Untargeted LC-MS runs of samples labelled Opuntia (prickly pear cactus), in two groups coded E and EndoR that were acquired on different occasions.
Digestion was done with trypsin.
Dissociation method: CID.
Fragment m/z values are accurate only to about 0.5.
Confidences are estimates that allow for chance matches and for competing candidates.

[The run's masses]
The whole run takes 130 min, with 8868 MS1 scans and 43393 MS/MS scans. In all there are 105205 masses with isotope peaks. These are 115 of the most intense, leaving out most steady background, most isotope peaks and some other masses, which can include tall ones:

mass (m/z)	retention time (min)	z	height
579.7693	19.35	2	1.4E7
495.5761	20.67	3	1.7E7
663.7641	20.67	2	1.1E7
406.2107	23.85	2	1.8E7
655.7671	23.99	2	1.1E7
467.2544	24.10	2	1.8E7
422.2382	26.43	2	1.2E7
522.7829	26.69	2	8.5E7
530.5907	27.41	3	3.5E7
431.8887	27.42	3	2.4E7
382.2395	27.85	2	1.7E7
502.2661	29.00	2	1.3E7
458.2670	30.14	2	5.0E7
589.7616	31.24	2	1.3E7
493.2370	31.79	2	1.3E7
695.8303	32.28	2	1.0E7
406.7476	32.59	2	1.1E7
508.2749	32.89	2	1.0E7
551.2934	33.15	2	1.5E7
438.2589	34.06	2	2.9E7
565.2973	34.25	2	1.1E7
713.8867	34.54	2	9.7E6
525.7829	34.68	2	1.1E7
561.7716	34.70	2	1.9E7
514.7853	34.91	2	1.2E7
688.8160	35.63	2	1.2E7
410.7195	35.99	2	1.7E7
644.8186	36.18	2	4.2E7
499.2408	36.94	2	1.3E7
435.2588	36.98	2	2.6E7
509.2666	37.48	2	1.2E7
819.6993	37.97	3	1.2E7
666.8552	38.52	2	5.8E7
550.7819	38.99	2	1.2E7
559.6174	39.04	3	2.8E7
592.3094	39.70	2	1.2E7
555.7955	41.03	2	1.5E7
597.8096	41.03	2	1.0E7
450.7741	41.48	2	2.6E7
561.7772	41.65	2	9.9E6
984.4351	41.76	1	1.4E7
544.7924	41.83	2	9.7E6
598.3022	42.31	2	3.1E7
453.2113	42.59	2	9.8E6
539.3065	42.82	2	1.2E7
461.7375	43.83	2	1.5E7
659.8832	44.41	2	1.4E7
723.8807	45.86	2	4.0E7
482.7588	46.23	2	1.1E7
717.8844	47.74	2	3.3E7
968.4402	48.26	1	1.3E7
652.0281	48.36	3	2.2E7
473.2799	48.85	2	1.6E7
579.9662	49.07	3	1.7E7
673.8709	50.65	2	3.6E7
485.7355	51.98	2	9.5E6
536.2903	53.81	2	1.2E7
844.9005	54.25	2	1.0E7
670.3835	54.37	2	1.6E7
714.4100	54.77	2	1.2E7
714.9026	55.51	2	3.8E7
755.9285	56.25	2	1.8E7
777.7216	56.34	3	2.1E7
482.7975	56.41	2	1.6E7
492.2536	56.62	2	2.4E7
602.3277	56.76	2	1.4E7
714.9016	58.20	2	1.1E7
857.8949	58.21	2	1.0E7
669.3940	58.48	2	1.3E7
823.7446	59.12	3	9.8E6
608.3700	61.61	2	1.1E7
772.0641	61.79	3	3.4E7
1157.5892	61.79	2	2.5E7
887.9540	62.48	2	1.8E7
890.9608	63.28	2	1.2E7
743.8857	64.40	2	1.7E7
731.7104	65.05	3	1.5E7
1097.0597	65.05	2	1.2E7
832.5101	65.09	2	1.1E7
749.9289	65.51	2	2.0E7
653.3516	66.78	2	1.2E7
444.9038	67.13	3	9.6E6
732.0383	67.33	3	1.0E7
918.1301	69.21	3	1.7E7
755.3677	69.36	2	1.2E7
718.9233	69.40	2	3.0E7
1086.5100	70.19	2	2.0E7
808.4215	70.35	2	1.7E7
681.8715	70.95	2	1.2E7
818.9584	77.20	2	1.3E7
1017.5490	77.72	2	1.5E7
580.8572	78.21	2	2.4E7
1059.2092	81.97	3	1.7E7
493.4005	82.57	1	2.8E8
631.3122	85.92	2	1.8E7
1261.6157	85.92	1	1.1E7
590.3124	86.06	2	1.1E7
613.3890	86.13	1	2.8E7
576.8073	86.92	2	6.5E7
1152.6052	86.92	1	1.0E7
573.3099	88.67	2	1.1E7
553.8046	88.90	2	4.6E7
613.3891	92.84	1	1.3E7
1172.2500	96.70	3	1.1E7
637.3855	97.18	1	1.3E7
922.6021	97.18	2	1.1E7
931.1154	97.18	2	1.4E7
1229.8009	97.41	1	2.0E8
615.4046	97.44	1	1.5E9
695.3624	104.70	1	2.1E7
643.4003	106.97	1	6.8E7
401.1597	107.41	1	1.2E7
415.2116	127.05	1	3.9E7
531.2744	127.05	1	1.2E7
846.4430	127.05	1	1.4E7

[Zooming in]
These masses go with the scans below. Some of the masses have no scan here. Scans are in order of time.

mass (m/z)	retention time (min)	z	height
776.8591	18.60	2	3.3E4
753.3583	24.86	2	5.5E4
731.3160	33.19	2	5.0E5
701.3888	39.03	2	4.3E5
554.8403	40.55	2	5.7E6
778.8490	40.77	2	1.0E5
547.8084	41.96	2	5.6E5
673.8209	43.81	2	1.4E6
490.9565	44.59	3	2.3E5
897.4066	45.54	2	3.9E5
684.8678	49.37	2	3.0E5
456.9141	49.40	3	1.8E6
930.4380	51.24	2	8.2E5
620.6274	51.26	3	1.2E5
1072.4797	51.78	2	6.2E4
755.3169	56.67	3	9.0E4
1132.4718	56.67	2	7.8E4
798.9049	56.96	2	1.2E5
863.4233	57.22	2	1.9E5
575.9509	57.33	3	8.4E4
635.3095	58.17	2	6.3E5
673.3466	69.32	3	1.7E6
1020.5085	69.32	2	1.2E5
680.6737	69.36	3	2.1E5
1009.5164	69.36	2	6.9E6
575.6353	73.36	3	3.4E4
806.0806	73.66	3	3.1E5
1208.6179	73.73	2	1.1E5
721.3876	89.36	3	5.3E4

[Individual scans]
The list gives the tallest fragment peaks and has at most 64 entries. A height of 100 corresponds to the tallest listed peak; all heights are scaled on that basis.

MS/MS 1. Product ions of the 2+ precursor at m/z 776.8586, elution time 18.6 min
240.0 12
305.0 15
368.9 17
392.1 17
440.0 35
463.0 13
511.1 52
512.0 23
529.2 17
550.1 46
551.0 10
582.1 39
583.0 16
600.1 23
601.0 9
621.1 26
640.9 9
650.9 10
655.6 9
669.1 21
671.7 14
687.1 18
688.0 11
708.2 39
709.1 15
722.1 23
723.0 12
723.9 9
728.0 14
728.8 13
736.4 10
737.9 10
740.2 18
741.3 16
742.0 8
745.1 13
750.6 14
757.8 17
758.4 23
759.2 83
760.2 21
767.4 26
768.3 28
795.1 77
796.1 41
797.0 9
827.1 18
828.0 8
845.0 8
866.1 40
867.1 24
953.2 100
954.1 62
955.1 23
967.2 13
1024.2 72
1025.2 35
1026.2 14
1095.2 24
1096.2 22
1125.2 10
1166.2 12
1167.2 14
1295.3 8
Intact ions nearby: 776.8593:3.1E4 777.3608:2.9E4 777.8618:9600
Matched peaks:
- b2-H2O, 240.0
- y3, 305.0
- b3-H2O, 368.9
- y4, 392.1
- b4-H2O, 440.0
- y5, 463.0
- b5-H2O, 511.1
- b5, 529.2
- y6, 550.1
- y6 13C, 551.0
- b6-H2O, 582.1
- b6, 600.1
- b6 13C, 601.0
- y7, 621.1
- b7-H2O, 669.1
- b7, 687.1
- y8, 708.2
- y8 13C, 709.1
- p-H2O^2, 767.4
- y9, 795.1
- y9 13C, 796.1
- b9-H2O, 827.1
- b9-H2O 13C, 828.0
- b9, 845.0
- y10, 866.1
- y10 13C, 867.1
- y11, 953.2
- y11 13C, 954.1
- y12, 1024.2
- y12 13C, 1025.2
- y13, 1095.2
- y14, 1166.2
- y15, 1295.3
Assignment: EQEAAASASSASASASK (very high, 99%)

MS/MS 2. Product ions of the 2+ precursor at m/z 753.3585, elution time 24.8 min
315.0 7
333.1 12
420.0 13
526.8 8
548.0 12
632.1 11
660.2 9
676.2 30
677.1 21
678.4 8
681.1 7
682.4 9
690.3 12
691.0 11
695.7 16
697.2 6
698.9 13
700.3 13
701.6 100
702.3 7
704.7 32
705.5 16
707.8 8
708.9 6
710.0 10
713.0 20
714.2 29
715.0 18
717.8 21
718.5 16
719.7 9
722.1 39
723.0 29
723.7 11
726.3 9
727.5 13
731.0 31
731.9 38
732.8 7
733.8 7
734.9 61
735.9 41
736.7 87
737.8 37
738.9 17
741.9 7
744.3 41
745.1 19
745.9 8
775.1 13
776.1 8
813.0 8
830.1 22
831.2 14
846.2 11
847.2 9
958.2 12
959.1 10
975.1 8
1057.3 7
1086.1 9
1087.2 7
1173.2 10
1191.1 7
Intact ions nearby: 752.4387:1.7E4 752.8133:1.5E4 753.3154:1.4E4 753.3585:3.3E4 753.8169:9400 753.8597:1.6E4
Matched peaks:
- y3, 333.1
- y4, 420.0
- y5, 548.0
- a6, 632.1
- b6, 660.2
- y6, 676.2
- y13^2, 695.7
- b7-H2O, 713.0
- b7-NH3, 714.2
- b7, 731.0
- p-H2O^2, 744.3
- y7, 775.1
- y7 13C, 776.1
- b8-NH3, 813.0
- b8, 830.1
- b8 13C, 831.2
- y8, 846.2
- b9, 958.2
- b9 13C, 959.1
- b10, 1086.1
- b11, 1173.2
Assignment: DQASEEAVQQSSVK (very high, 99%)

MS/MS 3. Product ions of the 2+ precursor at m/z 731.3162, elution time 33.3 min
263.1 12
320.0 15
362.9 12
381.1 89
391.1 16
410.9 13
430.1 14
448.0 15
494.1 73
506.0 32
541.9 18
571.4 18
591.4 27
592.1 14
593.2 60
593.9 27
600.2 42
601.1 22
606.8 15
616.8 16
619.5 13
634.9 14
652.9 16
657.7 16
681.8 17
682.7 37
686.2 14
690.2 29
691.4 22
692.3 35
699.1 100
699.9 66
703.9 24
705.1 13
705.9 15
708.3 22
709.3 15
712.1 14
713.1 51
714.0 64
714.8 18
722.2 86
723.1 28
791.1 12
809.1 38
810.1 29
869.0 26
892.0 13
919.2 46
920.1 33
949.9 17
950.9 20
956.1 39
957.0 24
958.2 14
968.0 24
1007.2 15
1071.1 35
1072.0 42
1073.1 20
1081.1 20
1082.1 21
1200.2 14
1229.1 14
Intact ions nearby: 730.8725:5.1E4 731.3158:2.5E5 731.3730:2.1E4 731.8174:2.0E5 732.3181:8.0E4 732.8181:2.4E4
Matched peaks:
- b2, 263.1
- b3, 320.0
- a4 or y3-H2O, 362.9
- y3, 381.1
- b4, 391.1
- y4, 494.1
- b5, 506.0
- y5, 593.2
- y11^2, 600.2
- b6-H2O, 634.9
- b6, 652.9
- y12^2, 657.7
- y6-NH3, 705.1
- y7, 809.1
- b8, 869.0
- y8, 956.1
- y8 13C, 957.0
- b9, 968.0
- y9, 1071.1
- b10, 1081.1
Assignment: FDGADM[Oxidation]SEVIM[Oxidation]SK (very high, 99%)

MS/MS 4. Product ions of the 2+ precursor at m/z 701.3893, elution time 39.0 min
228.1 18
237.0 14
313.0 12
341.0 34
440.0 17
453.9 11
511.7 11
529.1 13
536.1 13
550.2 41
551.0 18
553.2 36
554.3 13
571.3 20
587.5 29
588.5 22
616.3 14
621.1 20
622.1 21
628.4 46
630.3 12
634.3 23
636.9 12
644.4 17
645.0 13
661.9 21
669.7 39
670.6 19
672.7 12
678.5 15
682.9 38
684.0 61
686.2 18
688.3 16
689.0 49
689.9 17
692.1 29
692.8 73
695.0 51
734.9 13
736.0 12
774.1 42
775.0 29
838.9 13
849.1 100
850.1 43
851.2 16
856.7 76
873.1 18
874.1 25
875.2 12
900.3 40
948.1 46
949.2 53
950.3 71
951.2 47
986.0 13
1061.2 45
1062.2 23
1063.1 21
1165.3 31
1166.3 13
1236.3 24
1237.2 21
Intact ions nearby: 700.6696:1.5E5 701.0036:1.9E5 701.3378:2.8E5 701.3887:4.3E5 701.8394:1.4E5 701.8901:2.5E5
Matched peaks:
- b2, 228.1
- a3, 313.0
- b3, 341.0
- b4, 453.9
- b5-NH3, 536.1
- y6, 550.2
- y6 13C, 551.0
- b5, 553.2
- b5 13C, 554.3
- y7, 621.1
- p-H2O^2, 692.1
- y8, 734.9
- y9, 849.1
- y9 13C, 850.1
- y10, 948.1
- y11, 1061.2
- y11 13C, 1062.2
Assignment: LNILVNNAGGTTSK (very high, 99%)

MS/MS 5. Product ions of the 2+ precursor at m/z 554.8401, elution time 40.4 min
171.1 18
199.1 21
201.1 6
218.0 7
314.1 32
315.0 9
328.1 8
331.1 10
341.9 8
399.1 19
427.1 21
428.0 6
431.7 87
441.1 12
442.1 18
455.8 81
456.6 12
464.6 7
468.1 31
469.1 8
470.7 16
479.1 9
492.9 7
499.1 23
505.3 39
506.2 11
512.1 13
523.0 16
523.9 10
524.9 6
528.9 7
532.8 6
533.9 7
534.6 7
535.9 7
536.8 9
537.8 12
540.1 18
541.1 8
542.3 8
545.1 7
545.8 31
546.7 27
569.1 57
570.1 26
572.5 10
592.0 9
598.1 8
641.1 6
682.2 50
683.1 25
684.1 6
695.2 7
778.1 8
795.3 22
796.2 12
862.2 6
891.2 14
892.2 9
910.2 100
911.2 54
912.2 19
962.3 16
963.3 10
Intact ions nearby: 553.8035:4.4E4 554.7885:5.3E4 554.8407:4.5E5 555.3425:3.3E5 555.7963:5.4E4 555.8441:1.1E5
Matched peaks:
- a2, 171.1
- b2, 199.1
- y2-NH3, 201.1
- y2, 218.0
- b3, 314.1
- y3, 331.1
- a4, 399.1
- b4, 427.1
- b4 13C, 428.0
- y8^2, 455.8
- y4, 468.1
- y4 13C, 469.1
- y9^2, 505.3
- b5, 540.1
- b5 13C, 541.1
- p-H2O^2, 545.8
- y5, 569.1
- y5 13C, 570.1
- b6, 641.1
- y6, 682.2
- y6 13C, 683.1
- b7, 778.1
- y7, 795.3
- y7 13C, 796.2
- b8, 891.2
- b8 13C, 892.2
- y8, 910.2
- y8 13C, 911.2
- b9, 962.3
- b9 13C, 963.3
Assignment: VVDLITHIAK (very high, 99%)

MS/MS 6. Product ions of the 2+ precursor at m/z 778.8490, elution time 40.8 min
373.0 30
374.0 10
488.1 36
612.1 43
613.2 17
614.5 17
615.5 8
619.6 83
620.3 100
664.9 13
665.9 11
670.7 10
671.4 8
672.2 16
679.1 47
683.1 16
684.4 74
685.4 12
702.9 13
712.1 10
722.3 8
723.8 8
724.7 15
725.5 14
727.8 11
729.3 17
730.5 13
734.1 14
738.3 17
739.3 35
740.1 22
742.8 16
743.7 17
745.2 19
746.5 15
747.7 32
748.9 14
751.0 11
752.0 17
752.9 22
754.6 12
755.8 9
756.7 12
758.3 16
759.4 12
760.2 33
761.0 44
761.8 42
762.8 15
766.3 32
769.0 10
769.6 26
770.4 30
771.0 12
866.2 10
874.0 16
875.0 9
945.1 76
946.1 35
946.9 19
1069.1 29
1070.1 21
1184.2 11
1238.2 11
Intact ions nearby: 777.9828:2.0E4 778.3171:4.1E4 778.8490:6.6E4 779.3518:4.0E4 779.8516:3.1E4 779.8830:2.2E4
Matched peaks:
- y3, 373.0
- y3 13C, 374.0
- y4, 488.1
- b5, 612.1
- y12^2, 619.6
- b6, 683.1
- y13^2, 684.4
- y7, 745.2
- p-H2O^2, 769.6
- y9, 945.1
- y9 13C, 946.1
Assignment: [Acetyl]-M[Oxidation]EPPVAEDAADPTR (very high, 99%)

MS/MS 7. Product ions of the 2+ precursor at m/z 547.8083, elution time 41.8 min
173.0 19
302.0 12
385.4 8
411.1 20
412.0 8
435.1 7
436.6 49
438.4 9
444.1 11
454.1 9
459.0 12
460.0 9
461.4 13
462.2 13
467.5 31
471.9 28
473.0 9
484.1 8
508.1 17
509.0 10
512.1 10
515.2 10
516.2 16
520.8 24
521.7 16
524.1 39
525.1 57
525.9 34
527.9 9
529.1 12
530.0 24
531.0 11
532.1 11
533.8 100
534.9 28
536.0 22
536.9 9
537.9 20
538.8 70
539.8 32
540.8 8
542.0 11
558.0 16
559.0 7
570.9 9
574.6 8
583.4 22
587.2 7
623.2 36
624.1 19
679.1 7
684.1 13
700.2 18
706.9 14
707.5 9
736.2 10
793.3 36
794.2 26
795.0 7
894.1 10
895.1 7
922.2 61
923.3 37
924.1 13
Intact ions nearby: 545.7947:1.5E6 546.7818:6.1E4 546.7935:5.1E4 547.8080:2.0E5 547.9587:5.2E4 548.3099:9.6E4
Matched peaks:
- b2, 173.0
- b3, 302.0
- y3, 411.1
- y3 13C, 412.0
- a5, 444.1
- b5-H2O, 454.1
- b5, 471.9
- b5 13C, 473.0
- y4, 524.1
- p-H2O^2, 538.8
- y5, 623.2
- y5 13C, 624.1
- b7, 684.1
- y6, 736.2
- y7, 793.3
- y8, 922.2
- y8 13C, 923.3
Assignment: TAEGIVLTYK (very high, 99%)

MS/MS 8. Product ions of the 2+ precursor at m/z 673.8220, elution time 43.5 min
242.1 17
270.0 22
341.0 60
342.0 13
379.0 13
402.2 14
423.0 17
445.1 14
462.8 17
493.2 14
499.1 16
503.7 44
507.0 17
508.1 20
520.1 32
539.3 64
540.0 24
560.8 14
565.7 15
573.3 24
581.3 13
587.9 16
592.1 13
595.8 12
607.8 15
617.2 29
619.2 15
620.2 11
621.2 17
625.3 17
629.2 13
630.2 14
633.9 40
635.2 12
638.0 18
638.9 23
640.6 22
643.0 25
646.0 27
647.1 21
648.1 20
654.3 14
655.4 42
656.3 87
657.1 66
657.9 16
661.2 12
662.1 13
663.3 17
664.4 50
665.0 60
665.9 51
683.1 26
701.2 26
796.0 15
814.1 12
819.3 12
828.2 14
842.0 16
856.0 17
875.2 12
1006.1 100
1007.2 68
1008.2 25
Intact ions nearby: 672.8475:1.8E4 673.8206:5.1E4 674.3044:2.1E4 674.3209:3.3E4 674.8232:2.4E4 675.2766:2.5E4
Matched peaks:
- a3, 242.1
- b3, 270.0
- b4, 341.0
- y9^2, 503.7
- y4, 508.1
- y10^2, 539.3
- y12^2, 617.2
- p-H2O^2, 665.0
- y9, 1006.1
- y9 13C, 1007.2
Assignment: [Acetyl]-AGVAPEGSQFDAR (moderate, 75%)

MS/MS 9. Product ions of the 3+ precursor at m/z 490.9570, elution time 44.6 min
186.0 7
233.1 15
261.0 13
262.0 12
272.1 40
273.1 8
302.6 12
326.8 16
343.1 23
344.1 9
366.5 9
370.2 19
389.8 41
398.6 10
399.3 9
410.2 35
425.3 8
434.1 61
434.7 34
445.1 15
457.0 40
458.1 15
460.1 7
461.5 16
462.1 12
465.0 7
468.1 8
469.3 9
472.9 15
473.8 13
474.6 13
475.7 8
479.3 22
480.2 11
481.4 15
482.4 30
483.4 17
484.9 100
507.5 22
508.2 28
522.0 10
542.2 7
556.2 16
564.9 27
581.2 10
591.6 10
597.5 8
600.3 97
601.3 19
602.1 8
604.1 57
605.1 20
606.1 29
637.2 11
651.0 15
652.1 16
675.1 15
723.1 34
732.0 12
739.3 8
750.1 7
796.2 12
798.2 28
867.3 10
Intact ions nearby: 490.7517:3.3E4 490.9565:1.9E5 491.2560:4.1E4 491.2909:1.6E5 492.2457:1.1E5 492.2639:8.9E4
Matched peaks:
- y2, 272.1
- y5^2, 302.6
- b6^2, 326.8
- y3, 343.1
- y7^2, 366.5
- b7^2, 370.2
- b8-H2O^2, 389.8
- b8^2, 398.6
- y8^2, 410.2
- b9-H2O^2, 425.3
- b9^2, 434.1
- y4, 457.0
- y4 13C, 458.1
- b4, 468.1
- p-H2O^3, 484.9
- b10^2, 507.5
- b11^2, 564.9
- b5, 581.2
- b12^2, 600.3
- y5, 604.1
- y5 13C, 605.1
- b6, 652.1
- y6, 675.1
- y7, 732.0
- b7, 739.3
- b9, 867.3
Assignment: RLVVIASGAFNAPR (very high, 99%)

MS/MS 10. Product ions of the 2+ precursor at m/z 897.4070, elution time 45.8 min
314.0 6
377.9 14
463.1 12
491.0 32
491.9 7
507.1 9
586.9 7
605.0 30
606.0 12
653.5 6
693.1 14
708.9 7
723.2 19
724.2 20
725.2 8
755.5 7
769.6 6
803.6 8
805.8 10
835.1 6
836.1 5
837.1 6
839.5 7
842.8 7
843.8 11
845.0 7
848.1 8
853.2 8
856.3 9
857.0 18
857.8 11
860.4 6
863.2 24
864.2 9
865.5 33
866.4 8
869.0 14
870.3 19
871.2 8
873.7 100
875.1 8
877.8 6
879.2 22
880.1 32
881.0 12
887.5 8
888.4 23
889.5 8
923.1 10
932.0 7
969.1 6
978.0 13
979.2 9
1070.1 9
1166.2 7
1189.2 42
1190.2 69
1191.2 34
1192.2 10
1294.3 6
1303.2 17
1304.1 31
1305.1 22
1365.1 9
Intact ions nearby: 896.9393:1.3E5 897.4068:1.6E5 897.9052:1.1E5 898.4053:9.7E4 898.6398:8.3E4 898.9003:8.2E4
Matched peaks:
- b3, 377.9
- b4, 491.0
- b4 13C, 491.9
- b5-H2O, 586.9
- b5, 605.0
- b5 13C, 606.0
- y5, 693.1
- y7, 863.2
- y7 13C, 864.2
- p-H2O^2, 888.4
- y10, 1189.2
Assignment: TM[Oxidation]EINPDNGIM[Oxidation]EELR (high, 90%)

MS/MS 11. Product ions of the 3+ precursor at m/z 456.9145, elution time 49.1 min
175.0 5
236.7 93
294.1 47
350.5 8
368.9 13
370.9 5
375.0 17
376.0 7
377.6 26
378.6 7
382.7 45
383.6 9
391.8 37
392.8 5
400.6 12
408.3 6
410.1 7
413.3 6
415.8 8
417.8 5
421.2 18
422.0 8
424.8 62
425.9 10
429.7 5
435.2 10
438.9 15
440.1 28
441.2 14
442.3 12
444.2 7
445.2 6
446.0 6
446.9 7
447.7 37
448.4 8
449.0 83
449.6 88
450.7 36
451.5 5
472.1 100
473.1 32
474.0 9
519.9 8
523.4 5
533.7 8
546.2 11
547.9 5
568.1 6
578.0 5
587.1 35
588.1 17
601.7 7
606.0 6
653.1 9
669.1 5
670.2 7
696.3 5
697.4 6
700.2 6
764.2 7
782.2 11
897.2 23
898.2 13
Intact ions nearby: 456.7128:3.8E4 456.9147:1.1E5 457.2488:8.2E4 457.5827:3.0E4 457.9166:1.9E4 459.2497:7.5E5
Matched peaks:
- y1, 175.0
- y4^2, 236.7
- y5^2, 294.1
- y6^2, 350.5
- y3, 375.0
- b7-H2O^2, 382.7
- b7^2, 391.8
- b4, 421.2
- b8-H2O^2, 440.1
- b8^2, 449.6
- y4, 472.1
- y4 13C, 473.1
- b10^2, 533.7
- b5, 568.1
- y5, 587.1
- y5 13C, 588.1
- b6, 669.1
- y6, 700.2
- b7, 782.2
Assignment: AVHLFTLDPAER (very high, 99%)

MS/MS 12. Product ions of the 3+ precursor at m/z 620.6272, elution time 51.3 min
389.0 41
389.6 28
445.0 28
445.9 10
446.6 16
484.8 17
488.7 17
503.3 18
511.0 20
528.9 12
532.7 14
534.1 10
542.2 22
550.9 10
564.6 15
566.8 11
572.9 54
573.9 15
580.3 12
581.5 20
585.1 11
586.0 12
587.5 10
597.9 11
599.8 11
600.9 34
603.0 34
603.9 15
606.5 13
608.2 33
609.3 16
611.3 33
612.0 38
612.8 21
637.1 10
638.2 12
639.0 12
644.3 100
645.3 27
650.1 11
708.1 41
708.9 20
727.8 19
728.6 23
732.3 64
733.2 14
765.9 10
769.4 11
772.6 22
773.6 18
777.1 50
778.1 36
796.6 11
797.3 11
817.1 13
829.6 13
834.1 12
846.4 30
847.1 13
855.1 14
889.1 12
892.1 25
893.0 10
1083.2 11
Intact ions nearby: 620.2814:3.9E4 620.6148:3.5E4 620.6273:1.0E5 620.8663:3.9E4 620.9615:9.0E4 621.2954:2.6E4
Matched peaks:
- y6^2, 389.0
- b4, 445.0
- b4 13C, 445.9
- b9^2, 484.8
- y8^2, 503.3
- b10^2, 542.2
- y4, 550.9
- b5, 572.9
- b5 13C, 573.9
- b6-H2O, 612.0
- y11^2, 644.3
- y12^2, 708.1
- y13^2, 772.6
- y6, 777.1
- b8, 855.1
- y7, 892.1
- y7 13C, 893.0
- b10, 1083.2
Assignment: SDIEQGPQIDPEQFEK (very high, 99%)

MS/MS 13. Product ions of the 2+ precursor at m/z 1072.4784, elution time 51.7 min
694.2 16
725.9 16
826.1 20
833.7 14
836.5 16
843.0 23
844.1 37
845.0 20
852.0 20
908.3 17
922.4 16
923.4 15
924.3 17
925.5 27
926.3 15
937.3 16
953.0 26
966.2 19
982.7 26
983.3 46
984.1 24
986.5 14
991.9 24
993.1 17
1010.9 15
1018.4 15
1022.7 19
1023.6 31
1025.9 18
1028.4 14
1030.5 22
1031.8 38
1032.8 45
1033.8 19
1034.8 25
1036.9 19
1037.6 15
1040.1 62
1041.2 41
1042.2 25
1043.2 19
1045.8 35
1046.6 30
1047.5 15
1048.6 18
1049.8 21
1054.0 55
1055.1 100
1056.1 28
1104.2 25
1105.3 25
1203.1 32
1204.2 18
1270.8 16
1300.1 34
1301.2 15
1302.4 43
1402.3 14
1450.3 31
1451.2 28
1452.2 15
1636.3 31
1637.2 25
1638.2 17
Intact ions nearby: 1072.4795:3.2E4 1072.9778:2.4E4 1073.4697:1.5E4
Matched peaks:
- b7-H2O, 826.1
- b7, 844.1
- b7 13C, 845.0
- y8, 852.0
- b8-NH3, 924.3
- y9, 953.0
- b18^2, 983.3
- y10, 1040.1
- y10 13C, 1041.2
- b9, 1104.2
- y11, 1203.1
- y11 13C, 1204.2
- y12, 1300.1
- y12 13C, 1301.2
- b13, 1450.3
- b13 13C, 1451.2
- b15, 1636.3
- b15 13C, 1637.2
Assignment: WLATDKEPYSTSASVDVDC[Carbamidomethyl] (very high, 99%)

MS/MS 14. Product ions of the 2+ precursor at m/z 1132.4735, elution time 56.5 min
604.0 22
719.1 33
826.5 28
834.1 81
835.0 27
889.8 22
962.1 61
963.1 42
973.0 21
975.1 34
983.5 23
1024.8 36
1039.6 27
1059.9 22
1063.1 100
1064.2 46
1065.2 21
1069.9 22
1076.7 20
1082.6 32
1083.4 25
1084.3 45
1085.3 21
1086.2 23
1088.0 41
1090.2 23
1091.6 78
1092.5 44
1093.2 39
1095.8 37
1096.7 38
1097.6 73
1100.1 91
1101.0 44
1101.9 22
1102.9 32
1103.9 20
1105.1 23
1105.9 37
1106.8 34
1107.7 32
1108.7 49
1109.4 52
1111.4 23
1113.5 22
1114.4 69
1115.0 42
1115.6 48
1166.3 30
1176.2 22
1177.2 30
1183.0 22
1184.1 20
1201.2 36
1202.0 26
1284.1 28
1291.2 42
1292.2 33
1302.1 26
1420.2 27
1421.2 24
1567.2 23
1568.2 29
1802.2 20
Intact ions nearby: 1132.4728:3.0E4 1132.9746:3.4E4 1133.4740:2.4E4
Matched peaks:
- y5, 604.0
- y6, 719.1
- y7, 834.1
- y7 13C, 835.0
- y8, 962.1
- y8 13C, 963.1
- b8, 973.0
- y16^2, 975.1
- y9, 1063.1
- y9 13C, 1064.2
- b9, 1088.0
- y10, 1176.2
- b10, 1201.2
- b10 13C, 1202.0
- y11, 1291.2
- y11 13C, 1292.2
Assignment: TDVM[Oxidation]SM[Oxidation]FEDLTQDDQDSVR (very high, 99%)

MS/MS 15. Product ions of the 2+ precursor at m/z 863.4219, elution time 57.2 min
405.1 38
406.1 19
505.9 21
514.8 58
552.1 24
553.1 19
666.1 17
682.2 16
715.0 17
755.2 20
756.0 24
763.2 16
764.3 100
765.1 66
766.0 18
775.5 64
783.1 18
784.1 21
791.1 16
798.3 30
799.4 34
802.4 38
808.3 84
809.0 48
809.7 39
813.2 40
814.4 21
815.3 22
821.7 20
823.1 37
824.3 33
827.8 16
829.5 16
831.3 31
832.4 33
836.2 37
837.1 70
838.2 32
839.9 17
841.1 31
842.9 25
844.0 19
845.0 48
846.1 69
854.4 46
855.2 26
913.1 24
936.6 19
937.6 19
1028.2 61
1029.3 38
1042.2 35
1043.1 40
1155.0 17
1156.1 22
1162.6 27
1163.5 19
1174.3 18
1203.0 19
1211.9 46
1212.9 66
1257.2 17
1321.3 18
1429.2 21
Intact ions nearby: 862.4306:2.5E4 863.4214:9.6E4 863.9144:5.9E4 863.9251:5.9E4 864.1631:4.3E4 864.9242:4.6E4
Matched peaks:
- y4, 405.1
- y5, 552.1
- b7-H2O, 666.1
- y14^2, 764.3
- y7, 798.3
- b8, 813.2
- b8 13C, 814.4
- p-H2O^2, 854.4
- y8, 913.1
- y9, 1042.2
- b11, 1174.3
- b12, 1321.3
Assignment: VVVGDTLEDM[Oxidation]VFNSGK (very high, 99%)

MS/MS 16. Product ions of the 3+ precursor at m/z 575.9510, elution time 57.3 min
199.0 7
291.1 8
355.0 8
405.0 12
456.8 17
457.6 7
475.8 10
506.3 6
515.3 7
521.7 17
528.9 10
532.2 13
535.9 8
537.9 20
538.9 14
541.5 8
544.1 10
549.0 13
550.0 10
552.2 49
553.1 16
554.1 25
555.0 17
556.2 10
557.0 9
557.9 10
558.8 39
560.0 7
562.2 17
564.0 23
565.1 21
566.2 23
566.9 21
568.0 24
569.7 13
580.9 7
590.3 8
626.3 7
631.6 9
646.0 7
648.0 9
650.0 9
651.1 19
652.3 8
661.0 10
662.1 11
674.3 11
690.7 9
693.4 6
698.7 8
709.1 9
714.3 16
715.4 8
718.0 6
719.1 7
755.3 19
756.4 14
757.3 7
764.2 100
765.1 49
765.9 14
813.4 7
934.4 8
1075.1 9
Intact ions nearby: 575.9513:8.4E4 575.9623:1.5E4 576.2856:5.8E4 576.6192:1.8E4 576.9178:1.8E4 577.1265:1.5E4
The same neutral mass as scan 15, in a different charge state and at about the same time. Recurring here: scan 15's b8, y4, y5 and y14^2.
Matched peaks:
- b2, 199.0
- y3, 291.1
- y4, 405.0
- y9^2, 521.7
- y5, 552.2
- y5 13C, 553.1
- y14^2, 764.2
- b8, 813.4
Assignment: VVVGDTLEDM[Oxidation]VFNSGK (very high, 99%)

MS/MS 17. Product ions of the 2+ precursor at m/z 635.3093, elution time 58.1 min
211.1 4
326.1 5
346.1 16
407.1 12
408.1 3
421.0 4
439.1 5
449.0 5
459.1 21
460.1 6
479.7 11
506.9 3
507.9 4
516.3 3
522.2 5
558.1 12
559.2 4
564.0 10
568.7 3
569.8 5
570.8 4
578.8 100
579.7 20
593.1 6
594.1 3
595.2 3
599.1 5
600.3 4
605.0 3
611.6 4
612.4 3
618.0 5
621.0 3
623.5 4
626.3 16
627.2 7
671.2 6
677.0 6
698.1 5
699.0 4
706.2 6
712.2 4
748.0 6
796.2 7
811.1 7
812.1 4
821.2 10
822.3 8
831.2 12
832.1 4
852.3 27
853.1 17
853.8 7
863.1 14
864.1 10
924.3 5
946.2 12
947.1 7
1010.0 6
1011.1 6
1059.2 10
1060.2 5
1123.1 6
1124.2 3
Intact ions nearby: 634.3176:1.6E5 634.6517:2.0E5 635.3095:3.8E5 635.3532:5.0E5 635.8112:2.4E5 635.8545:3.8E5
Matched peaks:
- y3, 407.1
- y3 13C, 408.1
- a4, 421.0
- b4, 449.0
- y8^2, 479.7
- y4, 522.2
- b5, 564.0
- y5, 593.1
- y5 13C, 594.1
- p-H2O^2, 626.3
- b6, 677.0
- y6, 706.2
- y7, 821.2
- b8, 863.1
- b8 13C, 864.1
Assignment: [Gln->pyro-Glu]-QAEHDLADFIK (very high, 99%)

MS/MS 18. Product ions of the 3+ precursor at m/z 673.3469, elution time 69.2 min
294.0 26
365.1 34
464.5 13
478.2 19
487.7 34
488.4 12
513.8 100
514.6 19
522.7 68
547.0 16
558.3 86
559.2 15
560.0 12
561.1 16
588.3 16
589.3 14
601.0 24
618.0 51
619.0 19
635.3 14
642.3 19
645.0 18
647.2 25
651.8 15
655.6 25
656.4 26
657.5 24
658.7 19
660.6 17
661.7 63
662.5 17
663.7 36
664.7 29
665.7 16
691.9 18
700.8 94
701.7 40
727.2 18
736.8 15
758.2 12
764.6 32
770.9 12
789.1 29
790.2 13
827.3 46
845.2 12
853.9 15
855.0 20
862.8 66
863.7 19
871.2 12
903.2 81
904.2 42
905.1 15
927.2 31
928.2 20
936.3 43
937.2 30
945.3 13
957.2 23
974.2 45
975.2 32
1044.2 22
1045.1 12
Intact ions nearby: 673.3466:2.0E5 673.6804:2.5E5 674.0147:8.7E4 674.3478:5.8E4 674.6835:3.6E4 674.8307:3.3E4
Matched peaks:
- y2, 294.0
- y3, 365.1
- y4, 478.2
- y9^2, 487.7
- b10-H2O^2, 513.8
- b10^2, 522.7
- b5, 547.0
- b11^2, 558.3
- b6-NH3, 601.0
- b6, 618.0
- b6 13C, 619.0
- b13-H2O^2, 663.7
- y13^2, 700.8
- b15^2, 770.9
- y7, 789.1
- y7 13C, 790.2
- b16^2, 827.3
- b17^2, 862.8
- y8, 903.2
- y8 13C, 904.2
- b18^2 or y18^2, 936.3
- b9, 945.3
- y9, 974.2
- y9 13C, 975.2
- b10, 1044.2
- b10 13C, 1045.1
Assignment: FDGLNAPETVANDPVIAFK (very high, 99%)

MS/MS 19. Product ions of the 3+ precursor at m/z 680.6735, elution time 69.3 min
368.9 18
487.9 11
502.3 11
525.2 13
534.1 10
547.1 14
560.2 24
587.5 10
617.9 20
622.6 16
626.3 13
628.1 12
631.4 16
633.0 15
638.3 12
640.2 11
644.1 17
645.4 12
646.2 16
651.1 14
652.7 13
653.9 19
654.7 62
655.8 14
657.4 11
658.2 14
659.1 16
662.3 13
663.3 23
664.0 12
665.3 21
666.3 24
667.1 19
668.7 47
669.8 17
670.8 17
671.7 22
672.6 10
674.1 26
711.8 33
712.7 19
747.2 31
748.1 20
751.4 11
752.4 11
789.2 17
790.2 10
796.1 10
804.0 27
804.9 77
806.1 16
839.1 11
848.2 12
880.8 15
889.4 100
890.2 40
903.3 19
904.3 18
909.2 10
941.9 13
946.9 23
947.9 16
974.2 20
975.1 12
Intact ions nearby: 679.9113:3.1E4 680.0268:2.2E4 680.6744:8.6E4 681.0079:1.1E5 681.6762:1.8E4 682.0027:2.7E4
Relative to scan 18, the neutral mass is about 21.98 Da heavier. Recurring here: scan 18's b5, b6, y7, y8, y9 and y9^2. Shifted by that mass, divided by the ion's charge: that scan's y13^2 to 711.8.
Matched peaks:
- y9^2, 487.9
- b5, 547.1
- b6, 617.9
- b12^2, 626.3
- y12^2, 663.3
- y6, 674.1
- y13^2, 711.8
- y14^2, 747.2
- y7, 789.2
- y7 13C, 790.2
- y15^2, 804.9
- y17^2, 889.4
- y8, 903.3
- y18^2, 946.9
- y9, 974.2
- y9 13C, 975.1
Assignment: FDGLNAPETVANDPVIAFK and a sodium ion in place of a proton (+21.982 Da), position not fixed by the fragments (high, 90%)

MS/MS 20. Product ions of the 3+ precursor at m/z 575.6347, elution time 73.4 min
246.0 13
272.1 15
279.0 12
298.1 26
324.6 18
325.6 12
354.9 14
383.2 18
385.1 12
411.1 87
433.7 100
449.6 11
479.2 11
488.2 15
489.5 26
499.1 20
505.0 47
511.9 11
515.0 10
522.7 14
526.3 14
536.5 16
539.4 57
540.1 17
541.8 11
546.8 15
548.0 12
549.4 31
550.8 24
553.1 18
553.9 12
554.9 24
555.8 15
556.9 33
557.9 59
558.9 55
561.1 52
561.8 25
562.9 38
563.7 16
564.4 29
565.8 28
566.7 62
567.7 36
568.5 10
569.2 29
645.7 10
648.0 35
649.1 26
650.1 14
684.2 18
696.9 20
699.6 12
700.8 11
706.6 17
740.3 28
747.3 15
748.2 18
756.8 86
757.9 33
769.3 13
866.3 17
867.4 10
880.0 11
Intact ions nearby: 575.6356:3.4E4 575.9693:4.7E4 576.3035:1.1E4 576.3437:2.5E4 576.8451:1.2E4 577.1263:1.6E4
Matched peaks:
- y2, 246.0
- b8^2, 433.7
- y4, 488.2
- b10^2, 539.4
- y5, 648.0
- b13^2, 740.3
- y6, 747.3
- y13^2, 756.8
Assignment: VLPEAPEELVC[Carbamidomethyl]ELAR (high, 90%)

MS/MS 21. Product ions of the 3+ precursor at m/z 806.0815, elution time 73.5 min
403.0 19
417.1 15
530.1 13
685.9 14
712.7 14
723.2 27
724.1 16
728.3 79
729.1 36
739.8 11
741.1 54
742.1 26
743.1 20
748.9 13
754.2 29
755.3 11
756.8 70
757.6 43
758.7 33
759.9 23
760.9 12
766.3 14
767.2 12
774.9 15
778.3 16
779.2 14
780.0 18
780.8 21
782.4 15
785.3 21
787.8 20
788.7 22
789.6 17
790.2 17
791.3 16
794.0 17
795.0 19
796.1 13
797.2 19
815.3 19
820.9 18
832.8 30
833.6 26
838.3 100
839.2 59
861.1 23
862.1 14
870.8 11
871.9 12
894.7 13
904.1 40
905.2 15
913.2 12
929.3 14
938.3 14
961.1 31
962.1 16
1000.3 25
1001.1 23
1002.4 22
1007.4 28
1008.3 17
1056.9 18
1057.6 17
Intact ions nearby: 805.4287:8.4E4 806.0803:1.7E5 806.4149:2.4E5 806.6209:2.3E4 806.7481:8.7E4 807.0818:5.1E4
Matched peaks:
- b4, 403.0
- y3, 417.1
- y4, 530.1
- y13^2, 728.3
- b7, 741.1
- b7 13C, 742.1
- y14^2, 756.8
- b15^2, 778.3
- y15^2, 838.3
- y7, 861.1
- y7 13C, 862.1
- y16^2, 894.7
- b8, 904.1
- b8 13C, 905.2
- b9, 961.1
- b9 13C, 962.1
- b19^2, 1000.3
- y18^2, 1007.4
- b20^2, 1056.9
Assignment: SSLDPQIYGPPESAITTELIER (high, 90%)

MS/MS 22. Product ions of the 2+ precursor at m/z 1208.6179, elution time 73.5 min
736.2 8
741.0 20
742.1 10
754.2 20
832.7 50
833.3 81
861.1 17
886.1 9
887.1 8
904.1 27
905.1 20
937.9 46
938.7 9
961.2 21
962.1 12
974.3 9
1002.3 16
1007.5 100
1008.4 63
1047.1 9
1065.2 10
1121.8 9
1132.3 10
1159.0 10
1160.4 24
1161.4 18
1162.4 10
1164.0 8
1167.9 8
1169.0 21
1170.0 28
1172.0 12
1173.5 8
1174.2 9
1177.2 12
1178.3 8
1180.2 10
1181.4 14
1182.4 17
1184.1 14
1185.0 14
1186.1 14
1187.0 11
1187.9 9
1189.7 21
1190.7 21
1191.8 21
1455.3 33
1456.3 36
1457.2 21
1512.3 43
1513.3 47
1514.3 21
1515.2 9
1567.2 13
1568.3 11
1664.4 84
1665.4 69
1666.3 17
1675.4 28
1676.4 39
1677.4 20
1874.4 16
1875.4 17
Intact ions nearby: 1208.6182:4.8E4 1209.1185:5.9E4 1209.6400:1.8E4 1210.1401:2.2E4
The same neutral mass as scan 21, in a different charge state and at about the same time. The peaks in common include that scan's b7, b8, b9, y7 and y18^2.
Matched peaks:
- b7, 741.0
- b7 13C, 742.1
- y7, 861.1
- b8-H2O, 886.1
- b8, 904.1
- b9, 961.2
- b9 13C, 962.1
- y8, 974.3
- y18^2, 1007.5
- y10, 1132.3
- y13, 1455.3
- y13 13C, 1456.3
- y14, 1512.3
- y14 13C, 1513.3
Assignment: SSLDPQIYGPPESAITTELIER (high, 90%)

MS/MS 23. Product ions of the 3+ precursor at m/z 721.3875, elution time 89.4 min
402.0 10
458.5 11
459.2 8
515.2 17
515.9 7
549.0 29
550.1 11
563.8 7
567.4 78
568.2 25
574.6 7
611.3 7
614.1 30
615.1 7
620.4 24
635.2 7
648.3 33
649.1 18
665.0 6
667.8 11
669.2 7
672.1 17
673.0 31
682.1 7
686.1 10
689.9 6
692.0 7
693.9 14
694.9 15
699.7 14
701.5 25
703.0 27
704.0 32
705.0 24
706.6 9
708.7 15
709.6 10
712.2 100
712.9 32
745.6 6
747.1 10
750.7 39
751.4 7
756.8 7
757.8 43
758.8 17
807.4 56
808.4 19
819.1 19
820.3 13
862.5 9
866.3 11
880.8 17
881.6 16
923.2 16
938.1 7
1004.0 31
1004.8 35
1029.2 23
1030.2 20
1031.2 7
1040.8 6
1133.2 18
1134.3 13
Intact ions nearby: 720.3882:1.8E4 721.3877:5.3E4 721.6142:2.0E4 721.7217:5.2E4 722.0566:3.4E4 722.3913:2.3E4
Matched peaks:
- y3, 402.0
- b9^2, 458.5
- b10^2, 515.2
- y4, 549.0
- y4 13C, 550.1
- b11^2, 563.8
- y10^2, 567.4
- b12-H2O^2, 611.3
- b12^2, 620.4
- b6, 635.2
- y5, 648.3
- y5 13C, 649.1
- y12^2, 672.1
- b15^2, 757.8
- b16^2, 807.4
- b8, 819.1
- y16^2, 862.5
- y7, 866.3
- b17^2, 880.8
- y8, 923.2
- b19^2, 1004.0
- b10, 1029.2
- y10, 1133.2
- y10 13C, 1134.3
Assignment: DSHVPVLAPLPIGFAVFM[Oxidation]VH (very high, 98%)

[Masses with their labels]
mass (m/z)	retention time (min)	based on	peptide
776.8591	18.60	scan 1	EQEAAASASSASASASK
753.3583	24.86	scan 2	DQASEEAVQQSSVK
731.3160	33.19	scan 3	FDGADM[Oxidation]SEVIM[Oxidation]SK
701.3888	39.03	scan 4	LNILVNNAGGTTSK
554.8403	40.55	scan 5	VVDLITHIAK
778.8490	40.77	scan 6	[Acetyl]-M[Oxidation]EPPVAEDAADPTR
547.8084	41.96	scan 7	TAEGIVLTYK
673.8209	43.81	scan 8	[Acetyl]-AGVAPEGSQFDAR (uncertain)
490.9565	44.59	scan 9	RLVVIASGAFNAPR
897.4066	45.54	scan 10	TM[Oxidation]EINPDNGIM[Oxidation]EELR
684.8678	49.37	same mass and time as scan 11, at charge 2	AVHLFTLDPAER
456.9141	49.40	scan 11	AVHLFTLDPAER
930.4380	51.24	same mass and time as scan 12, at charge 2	SDIEQGPQIDPEQFEK
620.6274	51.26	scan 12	SDIEQGPQIDPEQFEK
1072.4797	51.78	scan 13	WLATDKEPYSTSASVDVDC[Carbamidomethyl]
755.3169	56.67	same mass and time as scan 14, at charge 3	TDVM[Oxidation]SM[Oxidation]FEDLTQDDQDSVR
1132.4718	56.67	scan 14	TDVM[Oxidation]SM[Oxidation]FEDLTQDDQDSVR
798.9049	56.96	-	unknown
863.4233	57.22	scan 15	VVVGDTLEDM[Oxidation]VFNSGK
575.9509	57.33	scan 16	VVVGDTLEDM[Oxidation]VFNSGK
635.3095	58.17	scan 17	[Gln->pyro-Glu]-QAEHDLADFIK
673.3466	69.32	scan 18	FDGLNAPETVANDPVIAFK
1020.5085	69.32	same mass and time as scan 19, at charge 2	FDGLNAPETVANDPVIAFK and a sodium ion in place of a proton (+21.982 Da), position not fixed by the fragments
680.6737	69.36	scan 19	FDGLNAPETVANDPVIAFK and a sodium ion in place of a proton (+21.982 Da), position not fixed by the fragments
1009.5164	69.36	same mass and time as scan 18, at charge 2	FDGLNAPETVANDPVIAFK
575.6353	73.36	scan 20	VLPEAPEELVC[Carbamidomethyl]ELAR
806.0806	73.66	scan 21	SSLDPQIYGPPESAITTELIER
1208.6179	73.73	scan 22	SSLDPQIYGPPESAITTELIER
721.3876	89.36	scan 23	DSHVPVLAPLPIGFAVFM[Oxidation]VH